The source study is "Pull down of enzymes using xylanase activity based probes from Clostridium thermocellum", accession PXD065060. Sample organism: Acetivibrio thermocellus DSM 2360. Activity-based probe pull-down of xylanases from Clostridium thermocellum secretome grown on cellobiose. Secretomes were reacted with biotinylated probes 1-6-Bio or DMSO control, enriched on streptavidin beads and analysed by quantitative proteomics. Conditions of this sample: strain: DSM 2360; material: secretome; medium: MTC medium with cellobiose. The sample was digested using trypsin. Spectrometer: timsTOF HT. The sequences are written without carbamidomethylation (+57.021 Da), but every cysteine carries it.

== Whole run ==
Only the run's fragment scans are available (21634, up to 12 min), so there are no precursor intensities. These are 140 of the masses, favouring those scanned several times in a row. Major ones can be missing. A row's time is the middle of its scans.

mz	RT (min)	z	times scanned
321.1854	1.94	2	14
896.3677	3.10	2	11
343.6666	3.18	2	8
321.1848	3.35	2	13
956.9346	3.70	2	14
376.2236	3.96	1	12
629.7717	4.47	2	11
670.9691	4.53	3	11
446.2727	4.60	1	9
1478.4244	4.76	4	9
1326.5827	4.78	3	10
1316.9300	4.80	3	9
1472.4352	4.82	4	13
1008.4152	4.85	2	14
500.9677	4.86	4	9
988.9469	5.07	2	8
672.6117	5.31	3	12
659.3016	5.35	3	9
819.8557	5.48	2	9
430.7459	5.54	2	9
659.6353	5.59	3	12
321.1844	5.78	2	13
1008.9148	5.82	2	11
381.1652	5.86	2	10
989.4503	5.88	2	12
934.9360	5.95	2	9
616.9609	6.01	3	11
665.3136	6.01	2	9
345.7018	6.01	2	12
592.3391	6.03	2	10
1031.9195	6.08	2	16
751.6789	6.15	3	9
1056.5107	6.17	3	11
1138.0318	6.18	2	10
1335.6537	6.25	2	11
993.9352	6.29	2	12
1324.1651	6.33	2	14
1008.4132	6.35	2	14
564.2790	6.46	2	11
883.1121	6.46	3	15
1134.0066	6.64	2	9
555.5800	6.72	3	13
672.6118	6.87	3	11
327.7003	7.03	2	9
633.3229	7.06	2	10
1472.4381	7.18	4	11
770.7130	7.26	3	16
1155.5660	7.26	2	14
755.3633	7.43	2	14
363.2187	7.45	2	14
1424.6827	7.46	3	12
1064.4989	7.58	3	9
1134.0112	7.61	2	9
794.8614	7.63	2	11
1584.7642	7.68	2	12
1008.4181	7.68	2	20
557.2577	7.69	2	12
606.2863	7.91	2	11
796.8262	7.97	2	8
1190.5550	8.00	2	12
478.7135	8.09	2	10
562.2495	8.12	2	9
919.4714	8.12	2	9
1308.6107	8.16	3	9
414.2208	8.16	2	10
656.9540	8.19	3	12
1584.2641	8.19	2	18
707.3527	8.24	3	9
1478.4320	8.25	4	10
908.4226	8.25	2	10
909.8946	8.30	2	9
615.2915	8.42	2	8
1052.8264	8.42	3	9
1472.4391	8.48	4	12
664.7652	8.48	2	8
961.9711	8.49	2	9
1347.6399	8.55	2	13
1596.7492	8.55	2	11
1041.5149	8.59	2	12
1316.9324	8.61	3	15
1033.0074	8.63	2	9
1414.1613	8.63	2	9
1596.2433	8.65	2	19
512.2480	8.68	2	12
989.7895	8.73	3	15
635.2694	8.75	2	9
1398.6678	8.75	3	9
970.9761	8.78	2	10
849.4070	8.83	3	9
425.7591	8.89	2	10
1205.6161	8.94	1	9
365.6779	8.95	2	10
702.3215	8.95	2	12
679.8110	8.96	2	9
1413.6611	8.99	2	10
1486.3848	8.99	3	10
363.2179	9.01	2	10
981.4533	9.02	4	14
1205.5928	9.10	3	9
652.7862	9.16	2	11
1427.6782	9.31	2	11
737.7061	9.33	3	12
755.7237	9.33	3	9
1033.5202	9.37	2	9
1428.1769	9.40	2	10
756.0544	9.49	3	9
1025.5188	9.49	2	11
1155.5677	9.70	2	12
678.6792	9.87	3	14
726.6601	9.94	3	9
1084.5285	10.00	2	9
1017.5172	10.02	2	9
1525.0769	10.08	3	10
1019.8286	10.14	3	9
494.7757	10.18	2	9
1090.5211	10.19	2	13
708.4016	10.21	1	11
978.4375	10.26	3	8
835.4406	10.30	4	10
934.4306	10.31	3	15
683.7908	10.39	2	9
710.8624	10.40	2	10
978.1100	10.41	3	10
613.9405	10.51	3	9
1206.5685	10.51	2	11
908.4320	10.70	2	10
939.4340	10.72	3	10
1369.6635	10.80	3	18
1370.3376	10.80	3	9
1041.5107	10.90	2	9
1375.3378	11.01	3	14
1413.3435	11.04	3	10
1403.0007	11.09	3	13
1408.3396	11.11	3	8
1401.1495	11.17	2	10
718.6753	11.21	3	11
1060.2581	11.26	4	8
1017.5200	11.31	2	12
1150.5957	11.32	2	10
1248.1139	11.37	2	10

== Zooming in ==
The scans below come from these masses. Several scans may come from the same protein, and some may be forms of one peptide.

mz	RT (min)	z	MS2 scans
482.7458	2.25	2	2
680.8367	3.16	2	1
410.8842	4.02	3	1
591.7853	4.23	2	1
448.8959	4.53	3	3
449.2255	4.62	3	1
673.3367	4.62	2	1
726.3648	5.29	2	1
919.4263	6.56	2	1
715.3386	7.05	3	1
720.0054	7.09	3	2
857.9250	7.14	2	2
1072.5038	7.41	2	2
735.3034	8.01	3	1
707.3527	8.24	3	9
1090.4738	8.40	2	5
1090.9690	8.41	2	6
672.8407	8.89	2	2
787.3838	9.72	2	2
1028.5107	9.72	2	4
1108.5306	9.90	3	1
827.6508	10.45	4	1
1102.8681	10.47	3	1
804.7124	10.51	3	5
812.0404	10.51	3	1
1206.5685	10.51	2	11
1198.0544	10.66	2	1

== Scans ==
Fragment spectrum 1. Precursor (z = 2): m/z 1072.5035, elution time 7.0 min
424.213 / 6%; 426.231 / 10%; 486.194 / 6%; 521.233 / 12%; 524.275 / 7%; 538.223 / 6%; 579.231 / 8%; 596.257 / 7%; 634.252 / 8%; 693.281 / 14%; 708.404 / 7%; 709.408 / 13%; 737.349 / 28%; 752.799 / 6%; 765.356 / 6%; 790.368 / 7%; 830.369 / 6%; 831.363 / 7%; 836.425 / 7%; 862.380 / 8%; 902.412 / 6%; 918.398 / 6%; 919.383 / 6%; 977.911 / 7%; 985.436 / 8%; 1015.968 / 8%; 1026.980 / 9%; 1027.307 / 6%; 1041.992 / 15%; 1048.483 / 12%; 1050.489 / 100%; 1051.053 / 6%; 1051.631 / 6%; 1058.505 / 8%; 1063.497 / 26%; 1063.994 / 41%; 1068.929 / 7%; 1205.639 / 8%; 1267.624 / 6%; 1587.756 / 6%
Putative peptide: IPQSENPATAFQVQANNYK with an aluminium ion in place of three protons (+23.958 Da); the site is not settled, 40%
Protein: Endo-1,4-beta-xylanase Z (xynZ, P10478), if the peptide is right
Labelled peaks:
y3	424.213
b4	426.231
y4-NH3	521.233
b5	579.231
b6	693.281
y6	737.349
y7	836.425
y18²⁺	1015.968
precursor-H2O²⁺	1063.497
precursor-NH3²⁺	1063.994

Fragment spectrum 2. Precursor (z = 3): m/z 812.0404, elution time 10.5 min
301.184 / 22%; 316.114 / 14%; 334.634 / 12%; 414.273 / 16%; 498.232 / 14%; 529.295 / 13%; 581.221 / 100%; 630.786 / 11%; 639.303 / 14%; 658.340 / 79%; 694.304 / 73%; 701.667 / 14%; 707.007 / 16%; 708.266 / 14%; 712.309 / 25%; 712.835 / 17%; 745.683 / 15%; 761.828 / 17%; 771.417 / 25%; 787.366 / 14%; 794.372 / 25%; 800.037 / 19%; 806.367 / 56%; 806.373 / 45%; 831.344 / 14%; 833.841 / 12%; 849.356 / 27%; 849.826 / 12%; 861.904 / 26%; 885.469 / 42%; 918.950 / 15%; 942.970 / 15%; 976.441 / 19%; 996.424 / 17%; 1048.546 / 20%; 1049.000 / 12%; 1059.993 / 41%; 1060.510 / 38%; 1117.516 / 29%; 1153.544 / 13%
Putative peptide: EADPDALLFYNDYNIEDLGPK plus a sodium ion in place of a proton (+21.982 Da), site not determined, 90%
Protein: Endo-1,4-beta-xylanase Z (xynZ, P10478)
Labelled peaks:
y3	301.184
b3	316.114
y4	414.273
y5	529.295
y11-NH3²⁺	630.786
y11²⁺	639.303
y6	658.340
y18³⁺	707.007
y12-NH3²⁺	712.309
y7	771.417
y13²⁺	794.372
precursor-NH3³⁺	806.367
y8	885.469
y16²⁺	942.970
b9-H2O	976.441
y9	1048.546
y18²⁺	1059.993
y19²⁺	1117.516

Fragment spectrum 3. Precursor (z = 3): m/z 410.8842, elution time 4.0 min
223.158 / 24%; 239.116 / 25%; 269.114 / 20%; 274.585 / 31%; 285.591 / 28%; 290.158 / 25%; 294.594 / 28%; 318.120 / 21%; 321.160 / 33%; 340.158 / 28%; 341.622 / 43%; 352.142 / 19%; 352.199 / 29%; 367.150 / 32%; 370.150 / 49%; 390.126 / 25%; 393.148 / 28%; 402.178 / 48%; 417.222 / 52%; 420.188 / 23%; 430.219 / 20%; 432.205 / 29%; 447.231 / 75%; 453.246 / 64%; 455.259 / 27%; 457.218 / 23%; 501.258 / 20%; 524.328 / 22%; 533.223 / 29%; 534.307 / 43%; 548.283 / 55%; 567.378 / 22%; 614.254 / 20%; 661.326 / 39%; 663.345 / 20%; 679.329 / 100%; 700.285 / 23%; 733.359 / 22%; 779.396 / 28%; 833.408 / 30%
Putative peptide: HITTVMTHYK, 98%
Protein: Endo-1,4-beta-xylanase Z (xynZ, P10478)
Labelled peaks:
a2	223.158
b3	352.199
int. THY	402.178
y3	447.231
b4	453.246
b5-H2O	534.307
y4	548.283
y5	679.329

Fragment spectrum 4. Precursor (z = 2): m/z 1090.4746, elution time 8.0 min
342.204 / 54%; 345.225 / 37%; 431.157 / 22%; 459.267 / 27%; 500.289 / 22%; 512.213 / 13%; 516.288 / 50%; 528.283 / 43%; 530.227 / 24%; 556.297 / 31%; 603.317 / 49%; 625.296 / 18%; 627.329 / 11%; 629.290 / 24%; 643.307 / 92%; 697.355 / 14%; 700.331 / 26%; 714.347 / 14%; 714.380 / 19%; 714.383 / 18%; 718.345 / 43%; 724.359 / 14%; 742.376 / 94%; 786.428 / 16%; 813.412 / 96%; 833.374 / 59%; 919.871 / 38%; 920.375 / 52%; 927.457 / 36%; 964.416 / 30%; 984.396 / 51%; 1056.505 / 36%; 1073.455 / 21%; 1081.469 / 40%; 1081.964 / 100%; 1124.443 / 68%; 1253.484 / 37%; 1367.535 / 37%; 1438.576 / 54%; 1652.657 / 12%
Putative peptide: IVEWDVANECMDDSGNGLR, 99%
Protein: Endo-1,4-beta-xylanase Z (xynZ, P10478)
Labelled peaks:
b3	342.204
y3	345.225
int. EWD	431.157
y4	459.267
a4	500.289
y5	516.288
b4	528.283
int. VEWD	530.227
y6	603.317
b5-H2O	625.296
b5	643.307
y7-H2O	700.331
a6	714.380
y7	718.345
b6-H2O	724.359
b6	742.376
b7	813.412
y8	833.374
y16²⁺	919.871
y16²⁺ 13C	920.375
b8	927.457
y9	964.416
y17²⁺	984.396
b9	1056.505
precursor-H2O²⁺	1081.469
precursor-NH3²⁺	1081.964
y10	1124.443
y11	1253.484
y12	1367.535
y13	1438.576
y15	1652.657

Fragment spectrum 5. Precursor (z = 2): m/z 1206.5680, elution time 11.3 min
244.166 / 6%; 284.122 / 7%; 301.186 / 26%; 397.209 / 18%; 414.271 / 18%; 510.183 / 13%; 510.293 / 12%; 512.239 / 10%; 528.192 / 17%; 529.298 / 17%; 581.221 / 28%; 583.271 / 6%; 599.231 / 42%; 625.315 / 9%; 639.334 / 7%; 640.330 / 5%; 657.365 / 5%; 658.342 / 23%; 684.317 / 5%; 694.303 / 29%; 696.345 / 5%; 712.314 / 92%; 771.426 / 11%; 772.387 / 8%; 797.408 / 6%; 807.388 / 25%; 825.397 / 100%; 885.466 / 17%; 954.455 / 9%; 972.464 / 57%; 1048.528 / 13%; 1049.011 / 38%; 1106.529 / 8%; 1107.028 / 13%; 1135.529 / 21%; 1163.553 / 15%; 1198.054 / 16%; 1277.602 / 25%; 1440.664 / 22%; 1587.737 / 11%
Against scan 2, this peptide measures about 21.98 Da lighter. Recurring here: that scan's y3, y4, y5, y6, y7, y8 and y9. Shifted by that mass, divided by the ion's charge: scan 2's y18²⁺ to 1049.011, y19²⁺ to 1106.529.
Putative peptide: EADPDALLFYNDYNIEDLGPK, 99%
Protein: Endo-1,4-beta-xylanase Z (xynZ, P10478)
Labelled peaks:
y2	244.166
int. ADP	284.122
y3	301.186
int. PDAL	397.209
y4	414.271
b5-H2O	510.183
int. PDALL	510.293
b5	528.192
y5	529.298
b6-H2O	581.221
b6	599.231
y6-H2O	640.330
y6	658.342
a7	684.317
b7-H2O	694.303
b7	712.314
y7	771.426
a8	797.408
b8-H2O	807.388
b8	825.397
y8	885.466
b9-H2O	954.455
b9	972.464
y9	1048.528
y18²⁺	1049.011
y19²⁺	1106.529
y19²⁺ 13C	1107.028
b10	1135.529
y10	1163.553
precursor-NH3²⁺	1198.054
y11	1277.602
y12	1440.664
y13	1587.737

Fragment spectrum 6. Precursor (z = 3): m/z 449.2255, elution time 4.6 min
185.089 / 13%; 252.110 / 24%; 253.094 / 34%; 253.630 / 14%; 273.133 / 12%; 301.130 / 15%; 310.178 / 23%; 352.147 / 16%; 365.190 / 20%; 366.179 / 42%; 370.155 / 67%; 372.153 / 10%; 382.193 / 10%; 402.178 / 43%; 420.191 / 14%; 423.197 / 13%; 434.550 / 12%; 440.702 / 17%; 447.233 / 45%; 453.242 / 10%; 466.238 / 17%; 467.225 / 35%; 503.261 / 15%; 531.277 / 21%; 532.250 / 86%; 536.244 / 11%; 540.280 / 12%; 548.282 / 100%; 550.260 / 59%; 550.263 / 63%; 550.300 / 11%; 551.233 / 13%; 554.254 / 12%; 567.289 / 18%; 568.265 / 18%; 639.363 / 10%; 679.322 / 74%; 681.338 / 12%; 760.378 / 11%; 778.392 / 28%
Against scan 3, the neutral mass is about 115.02 Da heavier. Recurring here: scan 3's y3, y4 and y5. Shifted by that mass: that scan's b3 to 467.225 (b4 here), b4 to 568.265 (b5 here).
Putative peptide: N[Deamidated]HITTVMTHYK, 95%
Protein: Endo-1,4-beta-xylanase Z (xynZ, P10478)
Labelled peaks:
b2	253.094
int. HY-CO	273.133
int. HY	301.130
y2	310.178
b3	366.179
int. MTH	370.155
int. THY	402.178
y3	447.233
int. HITT	453.242
b4	467.225
a5	540.280
y4	548.282
b5-H2O	550.263
b5	568.265
y5	679.322
y6-H2O	760.378
y6	778.392

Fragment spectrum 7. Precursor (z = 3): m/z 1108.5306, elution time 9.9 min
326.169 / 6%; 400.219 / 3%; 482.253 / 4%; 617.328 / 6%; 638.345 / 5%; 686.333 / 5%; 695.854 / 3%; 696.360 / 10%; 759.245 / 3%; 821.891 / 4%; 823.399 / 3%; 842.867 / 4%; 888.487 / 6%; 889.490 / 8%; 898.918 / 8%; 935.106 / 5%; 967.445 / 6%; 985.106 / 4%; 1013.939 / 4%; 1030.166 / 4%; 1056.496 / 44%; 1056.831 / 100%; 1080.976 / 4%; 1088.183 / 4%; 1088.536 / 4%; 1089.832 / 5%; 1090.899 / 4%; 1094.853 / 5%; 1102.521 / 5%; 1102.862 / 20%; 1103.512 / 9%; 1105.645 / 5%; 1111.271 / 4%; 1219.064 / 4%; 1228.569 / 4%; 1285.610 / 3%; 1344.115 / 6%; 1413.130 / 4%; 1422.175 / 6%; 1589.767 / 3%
Putative peptide: GVPIDGVGFQCHFIN[Deamidated]GM[Oxidation]SPEYLASIDQNIK, 45%
Protein: Endo-1,4-beta-xylanase Z (xynZ, P10478), if the peptide is right
Labelled peaks:
int. PID	326.169
y7-H2O²⁺	400.219
b5	482.253
y5	617.328
b7	638.345
y12²⁺	695.854
b15²⁺	821.891
y8	888.487
y16²⁺	898.918
b18²⁺	967.445
y28³⁺	1056.496
y28³⁺ 13C	1056.831
y19-H2O²⁺	1088.536
precursor-H2O³⁺	1102.521
precursor-NH3³⁺	1102.862
y25-NH3²⁺	1413.130

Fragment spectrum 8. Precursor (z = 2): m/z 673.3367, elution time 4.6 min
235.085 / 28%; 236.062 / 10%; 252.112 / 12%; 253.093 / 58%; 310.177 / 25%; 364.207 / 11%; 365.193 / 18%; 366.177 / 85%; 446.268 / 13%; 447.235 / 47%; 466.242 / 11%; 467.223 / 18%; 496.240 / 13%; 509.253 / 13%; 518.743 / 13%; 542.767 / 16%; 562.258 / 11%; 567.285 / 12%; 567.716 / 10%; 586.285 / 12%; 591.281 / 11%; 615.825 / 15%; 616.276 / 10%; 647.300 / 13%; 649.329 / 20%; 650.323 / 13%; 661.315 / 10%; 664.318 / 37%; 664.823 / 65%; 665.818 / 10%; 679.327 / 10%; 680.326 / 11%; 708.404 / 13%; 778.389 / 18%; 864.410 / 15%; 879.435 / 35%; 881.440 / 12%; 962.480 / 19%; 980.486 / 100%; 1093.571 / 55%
Same neutral mass as scan 6, at another charge and at about the same time. Shared peaks include that scan's b2, b3, b4, y2, y3, y5 and y6.
Putative peptide: N[Deamidated]HITTVMTHYK, 95%
Protein: Endo-1,4-beta-xylanase Z (xynZ, P10478)
Labelled peaks:
b2-H2O	235.085
b2	253.093
y2	310.177
b3	366.177
y3	447.235
b4	467.223
b9²⁺	518.743
b10-H2O²⁺	591.281
y10²⁺	615.825
b6-H2O	649.329
b6-NH3	650.323
y5-H2O	661.315
precursor-H2O²⁺	664.318
precursor-NH3²⁺	664.823
y5	679.327
y6	778.389
y7	879.435
y8-H2O	962.480
y8	980.486
y9	1093.571

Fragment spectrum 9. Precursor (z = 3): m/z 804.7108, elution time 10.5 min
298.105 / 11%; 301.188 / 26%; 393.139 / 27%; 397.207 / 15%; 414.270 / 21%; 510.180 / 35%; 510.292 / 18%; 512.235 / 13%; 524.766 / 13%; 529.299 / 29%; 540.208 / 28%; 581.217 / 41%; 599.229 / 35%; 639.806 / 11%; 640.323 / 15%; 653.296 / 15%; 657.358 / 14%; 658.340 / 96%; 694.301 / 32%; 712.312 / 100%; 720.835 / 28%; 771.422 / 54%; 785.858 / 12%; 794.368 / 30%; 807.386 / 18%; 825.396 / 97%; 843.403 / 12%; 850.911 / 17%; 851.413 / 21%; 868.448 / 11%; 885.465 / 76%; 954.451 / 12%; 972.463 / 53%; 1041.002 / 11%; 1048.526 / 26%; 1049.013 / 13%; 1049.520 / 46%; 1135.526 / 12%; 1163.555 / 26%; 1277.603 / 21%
Same neutral mass as scan 5, in a different charge state. The peaks in common include scan 5's y5, y6, y7, y8, y9, y10, y11 and y18²⁺.
Putative peptide: EADPDALLFYNDYNIEDLGPK, 99%
Protein: Endo-1,4-beta-xylanase Z (xynZ, P10478)
Labelled peaks:
b3-H2O	298.105
y3	301.188
int. YND	393.139
int. PDAL	397.207
y4	414.270
b5-H2O	510.180
int. PDALL	510.292
y9²⁺	524.766
y5	529.299
int. FYND	540.208
b6-H2O	581.217
b6	599.229
y6-H2O	640.323
int. PDALLF	657.358
y6	658.340
b7-H2O	694.301
b7	712.312
y12²⁺	720.835
y7	771.422
y13-NH3²⁺	785.858
y13²⁺	794.368
b8-H2O	807.386
b8	825.396
y14²⁺	850.911
y14²⁺ 13C	851.413
y8	885.465
b9-H2O	954.451
b9	972.463
y9	1048.526
y18²⁺	1049.013
b10	1135.526
y10	1163.555
y11	1277.603

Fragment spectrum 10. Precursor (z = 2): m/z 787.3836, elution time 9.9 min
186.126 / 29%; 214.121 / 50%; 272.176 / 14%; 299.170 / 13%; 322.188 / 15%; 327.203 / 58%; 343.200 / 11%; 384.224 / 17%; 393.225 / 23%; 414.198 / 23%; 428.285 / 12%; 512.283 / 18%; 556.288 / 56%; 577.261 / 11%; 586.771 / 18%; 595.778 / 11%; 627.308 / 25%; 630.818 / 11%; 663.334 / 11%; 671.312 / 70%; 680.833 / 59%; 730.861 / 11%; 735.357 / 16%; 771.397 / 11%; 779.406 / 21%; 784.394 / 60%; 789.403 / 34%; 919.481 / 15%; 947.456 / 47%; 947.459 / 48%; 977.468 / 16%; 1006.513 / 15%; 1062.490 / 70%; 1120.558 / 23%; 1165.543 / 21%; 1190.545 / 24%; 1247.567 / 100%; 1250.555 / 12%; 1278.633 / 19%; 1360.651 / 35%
Putative peptide: NVIGQDYLDYAFR, 99%
Protein: Endo-1,4-beta-xylanase Z (xynZ, P10478)
Labelled peaks:
a2	186.126
b2	214.121
int. IGQ	299.170
y2	322.188
b3	327.203
b4	384.224
y3	393.225
int. IGQD	414.198
b5	512.283
y4	556.288
y9-H2O²⁺	586.771
y9²⁺	595.778
b6	627.308
y5	671.312
y11²⁺	680.833
y6	784.394
y7	947.459
y8	1062.490
y9	1190.545
y10	1247.567
y11	1360.651

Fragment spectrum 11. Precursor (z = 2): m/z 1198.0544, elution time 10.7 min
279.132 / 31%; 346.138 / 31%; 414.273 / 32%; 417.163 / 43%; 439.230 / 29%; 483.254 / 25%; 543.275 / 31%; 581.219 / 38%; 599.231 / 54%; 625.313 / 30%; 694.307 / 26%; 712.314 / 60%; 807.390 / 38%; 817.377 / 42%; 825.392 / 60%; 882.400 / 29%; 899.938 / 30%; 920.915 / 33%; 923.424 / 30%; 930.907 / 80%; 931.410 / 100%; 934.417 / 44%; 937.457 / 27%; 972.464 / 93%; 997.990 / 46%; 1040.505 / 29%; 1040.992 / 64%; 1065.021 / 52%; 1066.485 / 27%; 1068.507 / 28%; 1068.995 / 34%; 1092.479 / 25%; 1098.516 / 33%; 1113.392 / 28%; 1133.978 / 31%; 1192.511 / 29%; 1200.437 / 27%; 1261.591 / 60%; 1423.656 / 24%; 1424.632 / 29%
Putative peptide: unknown

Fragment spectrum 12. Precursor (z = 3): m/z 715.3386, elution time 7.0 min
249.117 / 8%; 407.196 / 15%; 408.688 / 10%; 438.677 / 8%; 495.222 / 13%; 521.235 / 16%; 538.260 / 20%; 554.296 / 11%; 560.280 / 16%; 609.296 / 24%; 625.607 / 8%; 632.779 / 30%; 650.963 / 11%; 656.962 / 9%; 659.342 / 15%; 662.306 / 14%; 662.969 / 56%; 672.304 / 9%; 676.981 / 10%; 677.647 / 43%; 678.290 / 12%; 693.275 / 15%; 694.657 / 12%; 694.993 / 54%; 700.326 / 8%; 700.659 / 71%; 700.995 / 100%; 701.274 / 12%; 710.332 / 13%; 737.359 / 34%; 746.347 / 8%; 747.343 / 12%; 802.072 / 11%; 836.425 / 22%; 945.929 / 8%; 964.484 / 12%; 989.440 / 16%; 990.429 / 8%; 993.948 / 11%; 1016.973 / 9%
Putative peptide: IPQSENPATAFQVQANNYK, carrying an aluminium ion in place of three protons (+23.958 Da) at an undetermined site, 40%
Protein: Endo-1,4-beta-xylanase Z (xynZ, P10478), if the peptide is right
Labelled peaks:
y3-NH3	407.196
y4-NH3	521.235
y4	538.260
y5	609.296
b6	693.275
y6	737.359
y7	836.425
y8	964.484

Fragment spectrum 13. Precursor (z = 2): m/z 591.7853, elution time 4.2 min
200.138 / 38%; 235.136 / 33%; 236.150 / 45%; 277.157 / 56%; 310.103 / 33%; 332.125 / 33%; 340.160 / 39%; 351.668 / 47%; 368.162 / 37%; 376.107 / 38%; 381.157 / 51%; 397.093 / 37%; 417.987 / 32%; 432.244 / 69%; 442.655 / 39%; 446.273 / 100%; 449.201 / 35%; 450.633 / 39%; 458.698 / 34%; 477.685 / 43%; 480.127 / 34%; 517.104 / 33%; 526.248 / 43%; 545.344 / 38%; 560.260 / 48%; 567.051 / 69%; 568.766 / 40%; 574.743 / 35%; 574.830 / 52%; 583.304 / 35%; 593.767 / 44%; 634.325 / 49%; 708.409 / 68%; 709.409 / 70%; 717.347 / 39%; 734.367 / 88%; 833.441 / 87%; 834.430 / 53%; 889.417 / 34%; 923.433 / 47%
Putative peptide: EGYVTNSIDGK, 70%
Protein: Copper amine oxidase-like N-terminal domain-containing protein (Cthe_1452, A3DFF3), if the peptide is right
Labelled peaks:
b3-H2O	332.125
y4	432.244
b4	449.201
y7-NH3	717.347
y7	734.367
y8	833.441

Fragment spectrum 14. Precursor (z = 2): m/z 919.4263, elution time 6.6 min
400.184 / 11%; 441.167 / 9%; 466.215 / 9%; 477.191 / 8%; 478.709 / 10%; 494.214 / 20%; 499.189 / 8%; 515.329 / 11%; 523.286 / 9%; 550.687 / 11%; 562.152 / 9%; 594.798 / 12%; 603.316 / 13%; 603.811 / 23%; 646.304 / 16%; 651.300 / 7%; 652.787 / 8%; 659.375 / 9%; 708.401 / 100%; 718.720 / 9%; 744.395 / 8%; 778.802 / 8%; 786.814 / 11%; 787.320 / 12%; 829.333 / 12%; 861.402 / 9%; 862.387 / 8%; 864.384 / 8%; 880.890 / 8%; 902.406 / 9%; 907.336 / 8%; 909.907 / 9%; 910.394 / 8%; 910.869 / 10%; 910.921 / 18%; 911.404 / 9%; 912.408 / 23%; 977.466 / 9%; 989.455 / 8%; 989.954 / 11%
Putative peptide: HNQNPSWLTNGNWNR, 80%
Protein: Endo-1,4-beta-xylanase Z (xynZ, P10478), if the peptide is right
Labelled peaks:
b4-NH3	477.191
b4	494.214
y5	646.304
y7	861.402
b7	864.384
precursor-NH3²⁺	910.921
b8	977.466

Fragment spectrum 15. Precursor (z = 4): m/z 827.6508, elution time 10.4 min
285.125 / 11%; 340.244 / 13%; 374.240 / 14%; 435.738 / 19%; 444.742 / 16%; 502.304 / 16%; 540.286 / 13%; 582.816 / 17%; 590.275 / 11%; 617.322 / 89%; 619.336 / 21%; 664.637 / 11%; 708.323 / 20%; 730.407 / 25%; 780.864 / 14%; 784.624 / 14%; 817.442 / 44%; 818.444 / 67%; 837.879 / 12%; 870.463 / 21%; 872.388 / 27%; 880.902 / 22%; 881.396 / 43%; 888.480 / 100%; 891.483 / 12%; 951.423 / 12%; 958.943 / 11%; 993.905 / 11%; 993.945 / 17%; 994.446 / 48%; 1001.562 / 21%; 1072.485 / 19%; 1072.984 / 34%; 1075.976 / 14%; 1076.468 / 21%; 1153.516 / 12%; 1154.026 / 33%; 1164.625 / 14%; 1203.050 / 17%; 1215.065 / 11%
Putative peptide: GVPIDGVGFQCHFIN[Deamidated]GMSPEYLASIDQNIK, 40% or GVPIDGVGFQCHFINGMSPEYLASIDQNIK at M+1, 30% or GVPIDGVGFQ[Deamidated]CHFINGMSPEYLASIDQNIK, 15%
Protein: Endo-1,4-beta-xylanase Z (xynZ, P10478)
Labelled peaks under the best match:
y3	374.240
y8-H2O²⁺	435.738
y8²⁺	444.742
y4	502.304
y10²⁺	582.816
y5	617.322
y6	730.407
y7	817.442
y8-H2O	870.463
y8	888.480
y9	1001.562
b20²⁺	1072.485
b20²⁺ 13C	1072.984
y10	1164.625

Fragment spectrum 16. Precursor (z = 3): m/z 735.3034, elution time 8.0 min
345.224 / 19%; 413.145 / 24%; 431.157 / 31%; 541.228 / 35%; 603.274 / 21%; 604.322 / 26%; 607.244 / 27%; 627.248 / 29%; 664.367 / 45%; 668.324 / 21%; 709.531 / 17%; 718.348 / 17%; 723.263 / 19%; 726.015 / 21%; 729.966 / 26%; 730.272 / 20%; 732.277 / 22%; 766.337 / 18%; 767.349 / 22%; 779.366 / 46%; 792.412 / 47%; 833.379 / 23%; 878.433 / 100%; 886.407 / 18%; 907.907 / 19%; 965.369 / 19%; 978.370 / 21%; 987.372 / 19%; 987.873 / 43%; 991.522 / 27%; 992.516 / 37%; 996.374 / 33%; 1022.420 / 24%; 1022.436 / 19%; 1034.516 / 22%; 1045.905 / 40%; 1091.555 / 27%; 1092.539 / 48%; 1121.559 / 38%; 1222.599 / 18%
Putative peptide: IVEWDVANECMDDSGNGLR + an aluminium ion in place of three protons (+23.958 Da) (site open), 40%
Protein: Endo-1,4-beta-xylanase Z (xynZ, P10478), if the peptide is right
Labelled peaks:
y3	345.224
y11²⁺	627.248
y7	718.348
b6	766.337
y8	833.379
y17-H2O²⁺	987.372
y17-NH3²⁺	987.873
y17²⁺	996.374
y18²⁺	1045.905

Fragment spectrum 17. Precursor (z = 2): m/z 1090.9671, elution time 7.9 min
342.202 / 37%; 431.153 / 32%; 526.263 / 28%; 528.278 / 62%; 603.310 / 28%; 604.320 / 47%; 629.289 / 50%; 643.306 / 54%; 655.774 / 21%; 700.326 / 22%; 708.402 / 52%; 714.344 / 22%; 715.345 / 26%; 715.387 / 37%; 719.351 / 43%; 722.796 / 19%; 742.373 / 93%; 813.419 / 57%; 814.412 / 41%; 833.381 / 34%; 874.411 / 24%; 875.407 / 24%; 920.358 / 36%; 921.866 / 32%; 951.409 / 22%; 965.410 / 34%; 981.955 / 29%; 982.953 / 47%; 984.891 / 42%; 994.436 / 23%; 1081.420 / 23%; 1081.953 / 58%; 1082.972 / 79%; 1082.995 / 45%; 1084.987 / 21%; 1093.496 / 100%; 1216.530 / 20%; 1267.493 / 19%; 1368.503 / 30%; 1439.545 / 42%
Putative peptide: IVEWDVANECMDDSGN[Deamidated]GLR, 40% or IVEWDVAN[Deamidated]ECMDDSGNGLR, 20%
The fragments leave the site open.
Protein: Endo-1,4-beta-xylanase Z (xynZ, P10478), if the peptide is right
Labelled peaks under the best match:
b3	342.202
int. EWD	431.153
b4	528.278
b5	643.306
b6	742.373
b7	813.419
y16²⁺	920.358
y9	965.410
y17²⁺	984.891
precursor-H2O²⁺	1081.953
b10	1216.530
y12	1368.503
y13	1439.545

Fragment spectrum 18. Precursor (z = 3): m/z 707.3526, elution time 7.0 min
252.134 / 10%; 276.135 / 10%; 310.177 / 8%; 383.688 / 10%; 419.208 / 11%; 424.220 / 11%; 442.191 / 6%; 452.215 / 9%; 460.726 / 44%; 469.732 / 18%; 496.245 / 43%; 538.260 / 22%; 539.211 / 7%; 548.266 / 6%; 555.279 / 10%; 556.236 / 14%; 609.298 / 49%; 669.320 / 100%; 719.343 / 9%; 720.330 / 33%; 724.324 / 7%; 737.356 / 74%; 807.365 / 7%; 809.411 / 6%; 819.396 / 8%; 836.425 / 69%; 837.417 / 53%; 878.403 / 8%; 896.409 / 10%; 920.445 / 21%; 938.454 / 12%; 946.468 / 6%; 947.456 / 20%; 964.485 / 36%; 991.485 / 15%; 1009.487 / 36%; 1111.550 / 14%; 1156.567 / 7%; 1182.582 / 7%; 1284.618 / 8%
Putative peptide: IPQSENPATAFQVQANNYK, 98%
Protein: Endo-1,4-beta-xylanase Z (xynZ, P10478)
Labelled peaks:
int. FQ	276.135
y2	310.177
y3	424.220
int. PQSE	442.191
y4	538.260
b5	555.279
int. PQSEN	556.236
y5	609.298
b6	669.320
y6-NH3	720.330
y6	737.356
a8	809.411
b8-H2O	819.396
y7	836.425
b8	837.417
b9-H2O	920.445
b9	938.454
y8-NH3	947.456
y8	964.485
b10-H2O	991.485
b10	1009.487
y9	1111.550
b11	1156.567
y10	1182.582
b12	1284.618

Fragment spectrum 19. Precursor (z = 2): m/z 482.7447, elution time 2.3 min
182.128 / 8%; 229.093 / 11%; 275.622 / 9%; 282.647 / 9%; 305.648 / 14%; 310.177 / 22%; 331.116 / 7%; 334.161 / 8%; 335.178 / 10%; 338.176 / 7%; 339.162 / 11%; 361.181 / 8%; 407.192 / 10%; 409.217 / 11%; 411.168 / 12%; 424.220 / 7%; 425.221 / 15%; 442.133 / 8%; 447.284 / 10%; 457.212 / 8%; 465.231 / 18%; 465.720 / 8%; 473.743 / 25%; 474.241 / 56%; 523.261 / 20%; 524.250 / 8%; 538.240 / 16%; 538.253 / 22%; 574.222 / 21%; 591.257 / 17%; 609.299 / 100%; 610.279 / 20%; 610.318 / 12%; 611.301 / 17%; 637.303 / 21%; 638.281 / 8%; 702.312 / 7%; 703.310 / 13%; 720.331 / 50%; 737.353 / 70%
Against scan 18, the neutral mass is about 1155.56 Da lighter. Shared peaks include scan 18's y2, y3, y4, y5 and y6.
Putative peptide: QVQANNYK, 99%
Protein: Endo-1,4-beta-xylanase Z (xynZ, P10478)
Labelled peaks:
int. NN	229.093
y2	310.177
b3-H2O	338.176
b3-NH3	339.162
y3-NH3	407.192
b4-H2O	409.217
y3	424.220
precursor-H2O²⁺	473.743
precursor-NH3²⁺	474.241
b5-H2O	523.261
b5-NH3	524.250
y4	538.253
y5	609.299
b6-H2O	637.303
b6-NH3	638.281
y6-NH3	720.331
y6	737.353

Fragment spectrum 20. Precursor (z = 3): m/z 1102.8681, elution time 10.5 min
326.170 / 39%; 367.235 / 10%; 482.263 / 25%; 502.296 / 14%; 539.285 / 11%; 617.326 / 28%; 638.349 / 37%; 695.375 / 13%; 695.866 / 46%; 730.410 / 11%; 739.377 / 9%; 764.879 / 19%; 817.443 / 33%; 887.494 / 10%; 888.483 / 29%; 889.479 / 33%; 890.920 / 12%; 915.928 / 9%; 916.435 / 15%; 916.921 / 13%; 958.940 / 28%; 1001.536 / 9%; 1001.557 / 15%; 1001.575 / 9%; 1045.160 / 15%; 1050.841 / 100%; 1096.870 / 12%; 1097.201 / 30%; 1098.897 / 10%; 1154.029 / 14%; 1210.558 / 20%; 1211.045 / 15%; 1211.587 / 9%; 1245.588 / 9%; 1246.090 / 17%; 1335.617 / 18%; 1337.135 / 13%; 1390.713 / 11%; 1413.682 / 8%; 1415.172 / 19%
Putative peptide: GVPIDGVGFQCHFINGMSPEYLASIDQNIK, 90%
Protein: Endo-1,4-beta-xylanase Z (xynZ, P10478)
Labelled peaks:
int. PID	326.170
b4	367.235
b5	482.263
y4	502.296
b6	539.285
y5	617.326
b7	638.349
b8	695.375
y12²⁺	695.866
y6	730.410
y13²⁺	739.377
y7	817.443
y8	888.483
y8 13C	889.479
b18²⁺	958.940
y9	1001.557
y28³⁺	1050.841
precursor-H2O³⁺	1096.870
precursor-NH3³⁺	1097.201
b23²⁺	1245.588
b23²⁺ 13C	1246.090
b25-NH3²⁺	1337.135
y12	1390.713

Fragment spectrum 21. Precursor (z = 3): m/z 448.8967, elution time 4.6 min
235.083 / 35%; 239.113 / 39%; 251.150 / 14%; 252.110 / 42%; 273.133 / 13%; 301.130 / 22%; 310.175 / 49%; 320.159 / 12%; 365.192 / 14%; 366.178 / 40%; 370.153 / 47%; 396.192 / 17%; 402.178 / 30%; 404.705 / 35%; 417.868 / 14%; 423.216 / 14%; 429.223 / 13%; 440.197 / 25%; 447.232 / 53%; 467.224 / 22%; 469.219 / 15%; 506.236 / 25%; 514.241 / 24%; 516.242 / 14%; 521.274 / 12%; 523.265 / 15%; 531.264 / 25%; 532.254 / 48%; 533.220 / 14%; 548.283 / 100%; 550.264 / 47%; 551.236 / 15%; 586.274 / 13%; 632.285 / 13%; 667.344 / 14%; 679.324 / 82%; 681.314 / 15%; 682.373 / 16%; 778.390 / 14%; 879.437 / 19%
Relative to scan 6, this peptide measures about 0.99 Da lighter. Shared peaks include scan 6's y2, y3, y4, y5 and y6. Moved by the same mass: that scan's b2 to 252.110, b3 to 365.192.
Putative peptide: NHITTVMTHYK, 99%
Protein: Endo-1,4-beta-xylanase Z (xynZ, P10478)
Labelled peaks:
b2-NH3	235.083
int. TH	239.113
int. HI	251.150
b2	252.110
int. HY-CO	273.133
int. HY	301.130
y2	310.175
b3	365.192
int. MTH	370.153
int. THY	402.178
y3-H2O	429.223
y3	447.232
int. VMTH	469.219
int. MTHY	533.220
y4	548.283
b5-NH3	550.264
y5	679.324
y6	778.390
y7	879.437

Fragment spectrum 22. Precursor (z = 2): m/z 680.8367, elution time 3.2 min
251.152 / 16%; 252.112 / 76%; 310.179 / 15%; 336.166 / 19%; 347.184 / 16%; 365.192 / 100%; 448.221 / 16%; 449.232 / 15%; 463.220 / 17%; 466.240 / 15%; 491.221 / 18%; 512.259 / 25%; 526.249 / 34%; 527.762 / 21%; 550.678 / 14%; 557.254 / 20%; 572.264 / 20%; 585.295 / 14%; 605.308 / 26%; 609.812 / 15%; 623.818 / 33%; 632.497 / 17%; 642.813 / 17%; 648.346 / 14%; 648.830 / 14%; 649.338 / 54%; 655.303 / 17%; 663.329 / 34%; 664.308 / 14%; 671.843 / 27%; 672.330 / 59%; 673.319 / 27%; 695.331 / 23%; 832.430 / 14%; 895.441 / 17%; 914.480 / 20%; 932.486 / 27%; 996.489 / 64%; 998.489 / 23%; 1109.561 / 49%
Against scan 21, the neutral mass is about 15.99 Da heavier. Recurring here: scan 21's b2, b3 and y2. Moved by the same mass: that scan's y5 to 695.331, y7 to 895.441.
Putative peptide: NHITTVM[Oxidation]THYK, 95%
Protein: Endo-1,4-beta-xylanase Z (xynZ, P10478)
Labelled peaks:
int. HI	251.152
b2	252.112
y2	310.179
b3-H2O	347.184
b3	365.192
y7²⁺	448.221
b4	466.240
b9²⁺	526.249
y10²⁺	623.818
b6-H2O	648.346
b6-NH3	649.338
precursor-H2O²⁺	671.843
precursor-NH3²⁺	672.330
y5	695.331
y7	895.441
y8-CH4SO	932.486
y8	996.489
y9	1109.561

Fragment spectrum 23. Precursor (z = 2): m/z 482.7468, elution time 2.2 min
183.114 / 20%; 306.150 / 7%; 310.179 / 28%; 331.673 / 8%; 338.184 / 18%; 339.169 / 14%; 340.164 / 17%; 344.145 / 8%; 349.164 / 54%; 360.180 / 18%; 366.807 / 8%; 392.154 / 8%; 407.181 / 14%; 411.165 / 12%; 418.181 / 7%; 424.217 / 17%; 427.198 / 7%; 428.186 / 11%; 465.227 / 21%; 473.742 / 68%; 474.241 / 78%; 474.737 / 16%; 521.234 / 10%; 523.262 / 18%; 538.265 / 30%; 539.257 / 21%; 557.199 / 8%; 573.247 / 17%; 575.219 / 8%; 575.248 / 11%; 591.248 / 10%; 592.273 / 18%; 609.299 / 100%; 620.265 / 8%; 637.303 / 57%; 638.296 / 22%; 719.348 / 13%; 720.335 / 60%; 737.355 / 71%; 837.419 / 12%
The same precursor as scan 19 and at about the same time. The peaks in common include that scan's y2, y3, y4, y5 and y6.
Putative peptide: QVQANNYK, 99%
Protein: Endo-1,4-beta-xylanase Z (xynZ, P10478)
Labelled peaks:
y2	310.179
b3-H2O	338.184
b3-NH3	339.169
int. NNY	392.154
y3	424.217
int. QANN	428.186
precursor-H2O²⁺	473.742
precursor-NH3²⁺	474.241
y4-NH3	521.234
b5-H2O	523.262
y4	538.265
y5-NH3	592.273
y5	609.299
b6-H2O	637.303
b6-NH3	638.296
y6-NH3	720.335
y6	737.355

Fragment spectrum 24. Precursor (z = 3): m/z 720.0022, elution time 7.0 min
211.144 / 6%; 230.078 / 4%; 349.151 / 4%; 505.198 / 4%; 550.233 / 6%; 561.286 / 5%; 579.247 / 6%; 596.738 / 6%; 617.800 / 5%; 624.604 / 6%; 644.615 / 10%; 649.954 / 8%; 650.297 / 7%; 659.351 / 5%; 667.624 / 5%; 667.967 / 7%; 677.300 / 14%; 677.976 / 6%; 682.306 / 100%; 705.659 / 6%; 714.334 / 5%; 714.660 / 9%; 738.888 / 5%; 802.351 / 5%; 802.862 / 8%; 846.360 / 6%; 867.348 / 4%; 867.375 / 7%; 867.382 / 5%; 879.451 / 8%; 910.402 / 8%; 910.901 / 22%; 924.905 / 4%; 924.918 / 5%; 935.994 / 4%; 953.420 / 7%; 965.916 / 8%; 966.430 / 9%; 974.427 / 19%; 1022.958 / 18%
Putative peptide: IPQSENPATAFQVQANNYK with a calcium ion in place of two protons (+37.947 Da); the site is not settled, 30%
Protein: Endo-1,4-beta-xylanase Z (xynZ, P10478), if the peptide is right
Labelled peaks:
b2	211.144
y17³⁺	649.954
y18³⁺	682.306
precursor-NH3³⁺	714.334
y16²⁺	910.402
y17-NH3²⁺	965.916
y17²⁺	974.427
y18²⁺	1022.958

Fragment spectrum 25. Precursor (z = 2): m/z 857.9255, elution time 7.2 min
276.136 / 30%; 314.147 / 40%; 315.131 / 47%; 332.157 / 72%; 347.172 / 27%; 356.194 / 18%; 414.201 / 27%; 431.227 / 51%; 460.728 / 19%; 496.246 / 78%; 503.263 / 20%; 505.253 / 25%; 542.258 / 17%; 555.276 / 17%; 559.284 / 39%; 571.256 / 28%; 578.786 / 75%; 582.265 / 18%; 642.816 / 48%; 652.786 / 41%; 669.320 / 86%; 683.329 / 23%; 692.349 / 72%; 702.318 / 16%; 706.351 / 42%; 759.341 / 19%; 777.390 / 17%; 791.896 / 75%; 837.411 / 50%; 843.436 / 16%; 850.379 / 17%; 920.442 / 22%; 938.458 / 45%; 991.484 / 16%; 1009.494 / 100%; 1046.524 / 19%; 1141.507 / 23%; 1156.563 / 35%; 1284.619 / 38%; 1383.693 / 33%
Against scan 18, this peptide measures about 405.20 Da lighter. Recurring here: scan 18's b5, b6, b8, b9, b10, b11 and b12. Shifted by that mass: scan 18's y6 to 332.157 (y3 here), y7 to 431.227 (y4 here), y8 to 559.284 (y5 here), y9 to 706.351 (y6 here), y10 to 777.390 (y7 here).
Putative peptide: IPQSENPATAFQVQAN, 99%
Protein: Endo-1,4-beta-xylanase Z (xynZ, P10478)
Labelled peaks:
int. FQ	276.136
y3-H2O	314.147
y3-NH3	315.131
y3	332.157
int. AFQ	347.172
int. QVQ	356.194
y4-NH3	414.201
y4	431.227
int. FQVQ	503.263
y5-NH3	542.258
b5	555.276
y5	559.284
b6	669.320
y6	706.351
y7	777.390
b8	837.411
b9-H2O	920.442
b9	938.458
b10-H2O	991.484
b10	1009.494
y10	1046.524
b11	1156.563
b12	1284.619
b13	1383.693

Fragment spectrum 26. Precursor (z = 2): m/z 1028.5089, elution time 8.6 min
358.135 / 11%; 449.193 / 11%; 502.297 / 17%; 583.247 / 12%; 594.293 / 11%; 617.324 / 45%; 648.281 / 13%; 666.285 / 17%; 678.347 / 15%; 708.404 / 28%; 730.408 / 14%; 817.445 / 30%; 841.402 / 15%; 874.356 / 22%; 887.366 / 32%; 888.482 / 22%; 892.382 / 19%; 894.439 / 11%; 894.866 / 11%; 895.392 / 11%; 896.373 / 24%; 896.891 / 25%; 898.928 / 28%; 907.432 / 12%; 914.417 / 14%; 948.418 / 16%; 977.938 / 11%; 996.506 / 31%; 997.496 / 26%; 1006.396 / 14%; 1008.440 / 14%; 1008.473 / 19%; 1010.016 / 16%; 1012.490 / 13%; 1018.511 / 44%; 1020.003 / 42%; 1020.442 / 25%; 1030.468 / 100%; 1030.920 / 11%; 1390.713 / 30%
Compared with scan 20, this peptide measures about 1250.58 Da lighter. Shared peaks include scan 20's y4, y5, y6, y7, y8 and y12.
Putative peptide: FINGM[Oxidation]SPEYLASIDQNIK, 90%
Protein: Endo-1,4-beta-xylanase Z (xynZ, P10478)
Labelled peaks:
int. DQN	358.135
y4	502.297
y5	617.324
b6-H2O	648.281
b6	666.285
y6	730.408
y7	817.445
y15²⁺	841.402
y8	888.482
b8	892.382
precursor-CH4SO²⁺	996.506
precursor-NH3²⁺	1020.003
y12	1390.713

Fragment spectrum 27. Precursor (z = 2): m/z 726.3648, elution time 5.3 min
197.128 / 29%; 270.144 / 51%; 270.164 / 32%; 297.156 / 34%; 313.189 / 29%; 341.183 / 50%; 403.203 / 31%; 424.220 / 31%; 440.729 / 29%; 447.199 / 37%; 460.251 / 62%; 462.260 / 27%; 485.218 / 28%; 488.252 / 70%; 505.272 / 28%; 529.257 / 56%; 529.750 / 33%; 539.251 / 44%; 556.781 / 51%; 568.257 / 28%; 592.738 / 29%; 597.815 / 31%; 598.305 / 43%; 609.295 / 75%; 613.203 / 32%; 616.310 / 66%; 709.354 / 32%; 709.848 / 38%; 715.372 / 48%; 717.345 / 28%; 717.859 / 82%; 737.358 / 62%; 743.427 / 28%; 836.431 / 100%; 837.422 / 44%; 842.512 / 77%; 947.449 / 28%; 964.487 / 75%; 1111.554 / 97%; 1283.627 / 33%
Compared with scan 23, this peptide measures about 487.24 Da heavier. The peaks in common include scan 23's y3, y5 and y6.
Putative peptide: PATAFQVQANNYK, 99%
Protein: Endo-1,4-beta-xylanase Z (xynZ, P10478)
Labelled peaks:
b3	270.144
a4	313.189
b4	341.183
y3	424.220
b5	488.252
b6-H2O	598.305
y5	609.295
b6	616.310
b7	715.372
precursor-NH3²⁺	717.859
y6	737.358
y7	836.431
y8-NH3	947.449
y8	964.487
y9	1111.554
y11	1283.627

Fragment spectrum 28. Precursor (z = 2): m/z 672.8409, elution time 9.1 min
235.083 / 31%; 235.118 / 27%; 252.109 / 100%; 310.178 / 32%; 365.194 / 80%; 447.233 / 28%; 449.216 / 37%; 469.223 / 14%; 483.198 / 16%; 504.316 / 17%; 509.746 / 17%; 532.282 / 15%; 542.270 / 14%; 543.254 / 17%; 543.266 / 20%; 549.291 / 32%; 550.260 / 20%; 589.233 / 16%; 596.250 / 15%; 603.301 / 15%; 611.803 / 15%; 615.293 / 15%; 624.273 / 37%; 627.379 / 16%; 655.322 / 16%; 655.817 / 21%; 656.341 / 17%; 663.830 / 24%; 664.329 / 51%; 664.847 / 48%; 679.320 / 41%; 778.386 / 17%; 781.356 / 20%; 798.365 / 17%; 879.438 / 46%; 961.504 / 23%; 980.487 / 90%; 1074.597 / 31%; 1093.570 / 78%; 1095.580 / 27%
Same neutral mass as scan 21, in a different charge state, but 4 min later. The peaks in common include that scan's b2, b3, y2, y3, y5, y6 and y7.
Putative peptide: NHITTVMTHYK, 99%
Protein: Endo-1,4-beta-xylanase Z (xynZ, P10478)
Labelled peaks:
b2-NH3	235.083
b2	252.109
y2	310.178
b3	365.194
y3	447.233
b4-NH3	449.216
int. VMTH	469.223
b9-NH3²⁺	509.746
b5-NH3	550.260
precursor-H2O²⁺	663.830
precursor-NH3²⁺	664.329
y5	679.320
y6	778.386
y7	879.438
y8	980.487
y9	1093.570

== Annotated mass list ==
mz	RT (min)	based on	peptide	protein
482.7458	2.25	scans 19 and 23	QVQANNYK	xynZ
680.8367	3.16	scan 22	NHITTVM[Oxidation]THYK	xynZ
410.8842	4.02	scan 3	HITTVMTHYK	xynZ
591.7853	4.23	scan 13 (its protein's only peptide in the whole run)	EGYVTNSIDGK (uncertain)	Copper amine oxidase-like N-terminal domain-containing protein (A3DFF3), if the peptide is right (rests on one peptide)
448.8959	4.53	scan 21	NHITTVMTHYK	xynZ
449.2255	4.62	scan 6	N[Deamidated]HITTVMTHYK	xynZ
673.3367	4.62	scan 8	N[Deamidated]HITTVMTHYK	xynZ
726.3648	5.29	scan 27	PATAFQVQANNYK	xynZ
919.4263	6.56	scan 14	HNQNPSWLTNGNWNR (uncertain)	xynZ, if the peptide is right
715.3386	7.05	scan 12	IPQSENPATAFQVQANNYK + an aluminium ion in place of three protons (+23.958 Da) (site open) (only a guess)	xynZ, if the peptide is right
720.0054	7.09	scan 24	IPQSENPATAFQVQANNYK + a calcium ion in place of two protons (+37.947 Da) (site open) (only a guess)	xynZ, if the peptide is right
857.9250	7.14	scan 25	IPQSENPATAFQVQAN	xynZ
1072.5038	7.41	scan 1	IPQSENPATAFQVQANNYK + an aluminium ion in place of three protons (+23.958 Da) (site open) (only a guess)	xynZ, if the peptide is right
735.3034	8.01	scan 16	IVEWDVANECMDDSGNGLR + an aluminium ion in place of three protons (+23.958 Da) (site open) (only a guess)	xynZ, if the peptide is right
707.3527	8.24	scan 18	IPQSENPATAFQVQANNYK	xynZ
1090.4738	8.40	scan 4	IVEWDVANECMDDSGNGLR	xynZ
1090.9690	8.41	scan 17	IVEWDVANECMDDSGN[Deamidated]GLR (only a guess)	xynZ, if the peptide is right
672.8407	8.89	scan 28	NHITTVMTHYK	xynZ
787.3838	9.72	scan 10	NVIGQDYLDYAFR	xynZ
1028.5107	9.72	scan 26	FINGM[Oxidation]SPEYLASIDQNIK	xynZ
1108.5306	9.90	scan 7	GVPIDGVGFQCHFIN[Deamidated]GM[Oxidation]SPEYLASIDQNIK (only a guess)	xynZ, if the peptide is right
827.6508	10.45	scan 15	GVPIDGVGFQCHFIN[Deamidated]GMSPEYLASIDQNIK (modification uncertain)	xynZ
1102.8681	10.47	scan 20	GVPIDGVGFQCHFINGMSPEYLASIDQNIK	xynZ
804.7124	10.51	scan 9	EADPDALLFYNDYNIEDLGPK	xynZ
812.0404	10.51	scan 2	EADPDALLFYNDYNIEDLGPK and a sodium ion in place of a proton (+21.982 Da), position not fixed by the fragments	xynZ
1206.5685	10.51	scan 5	EADPDALLFYNDYNIEDLGPK	xynZ
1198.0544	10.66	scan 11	not assigned	-

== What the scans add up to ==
- Scans 2, 3, 4, 5, 6, 8, 9, 10, 15, 18, 19, 20, 21, 22, 23, 25, 26, 27 and 28: 11 peptides of Endo-1,4-beta-xylanase Z (xynZ, P10478). These scans cover residues 624-634, 637-655, 661-673, 677-697, 712-741 and 759-777 of its 837 residues. Scans 1, 7, 12, 14, 16, 17 and 24 may belong here too.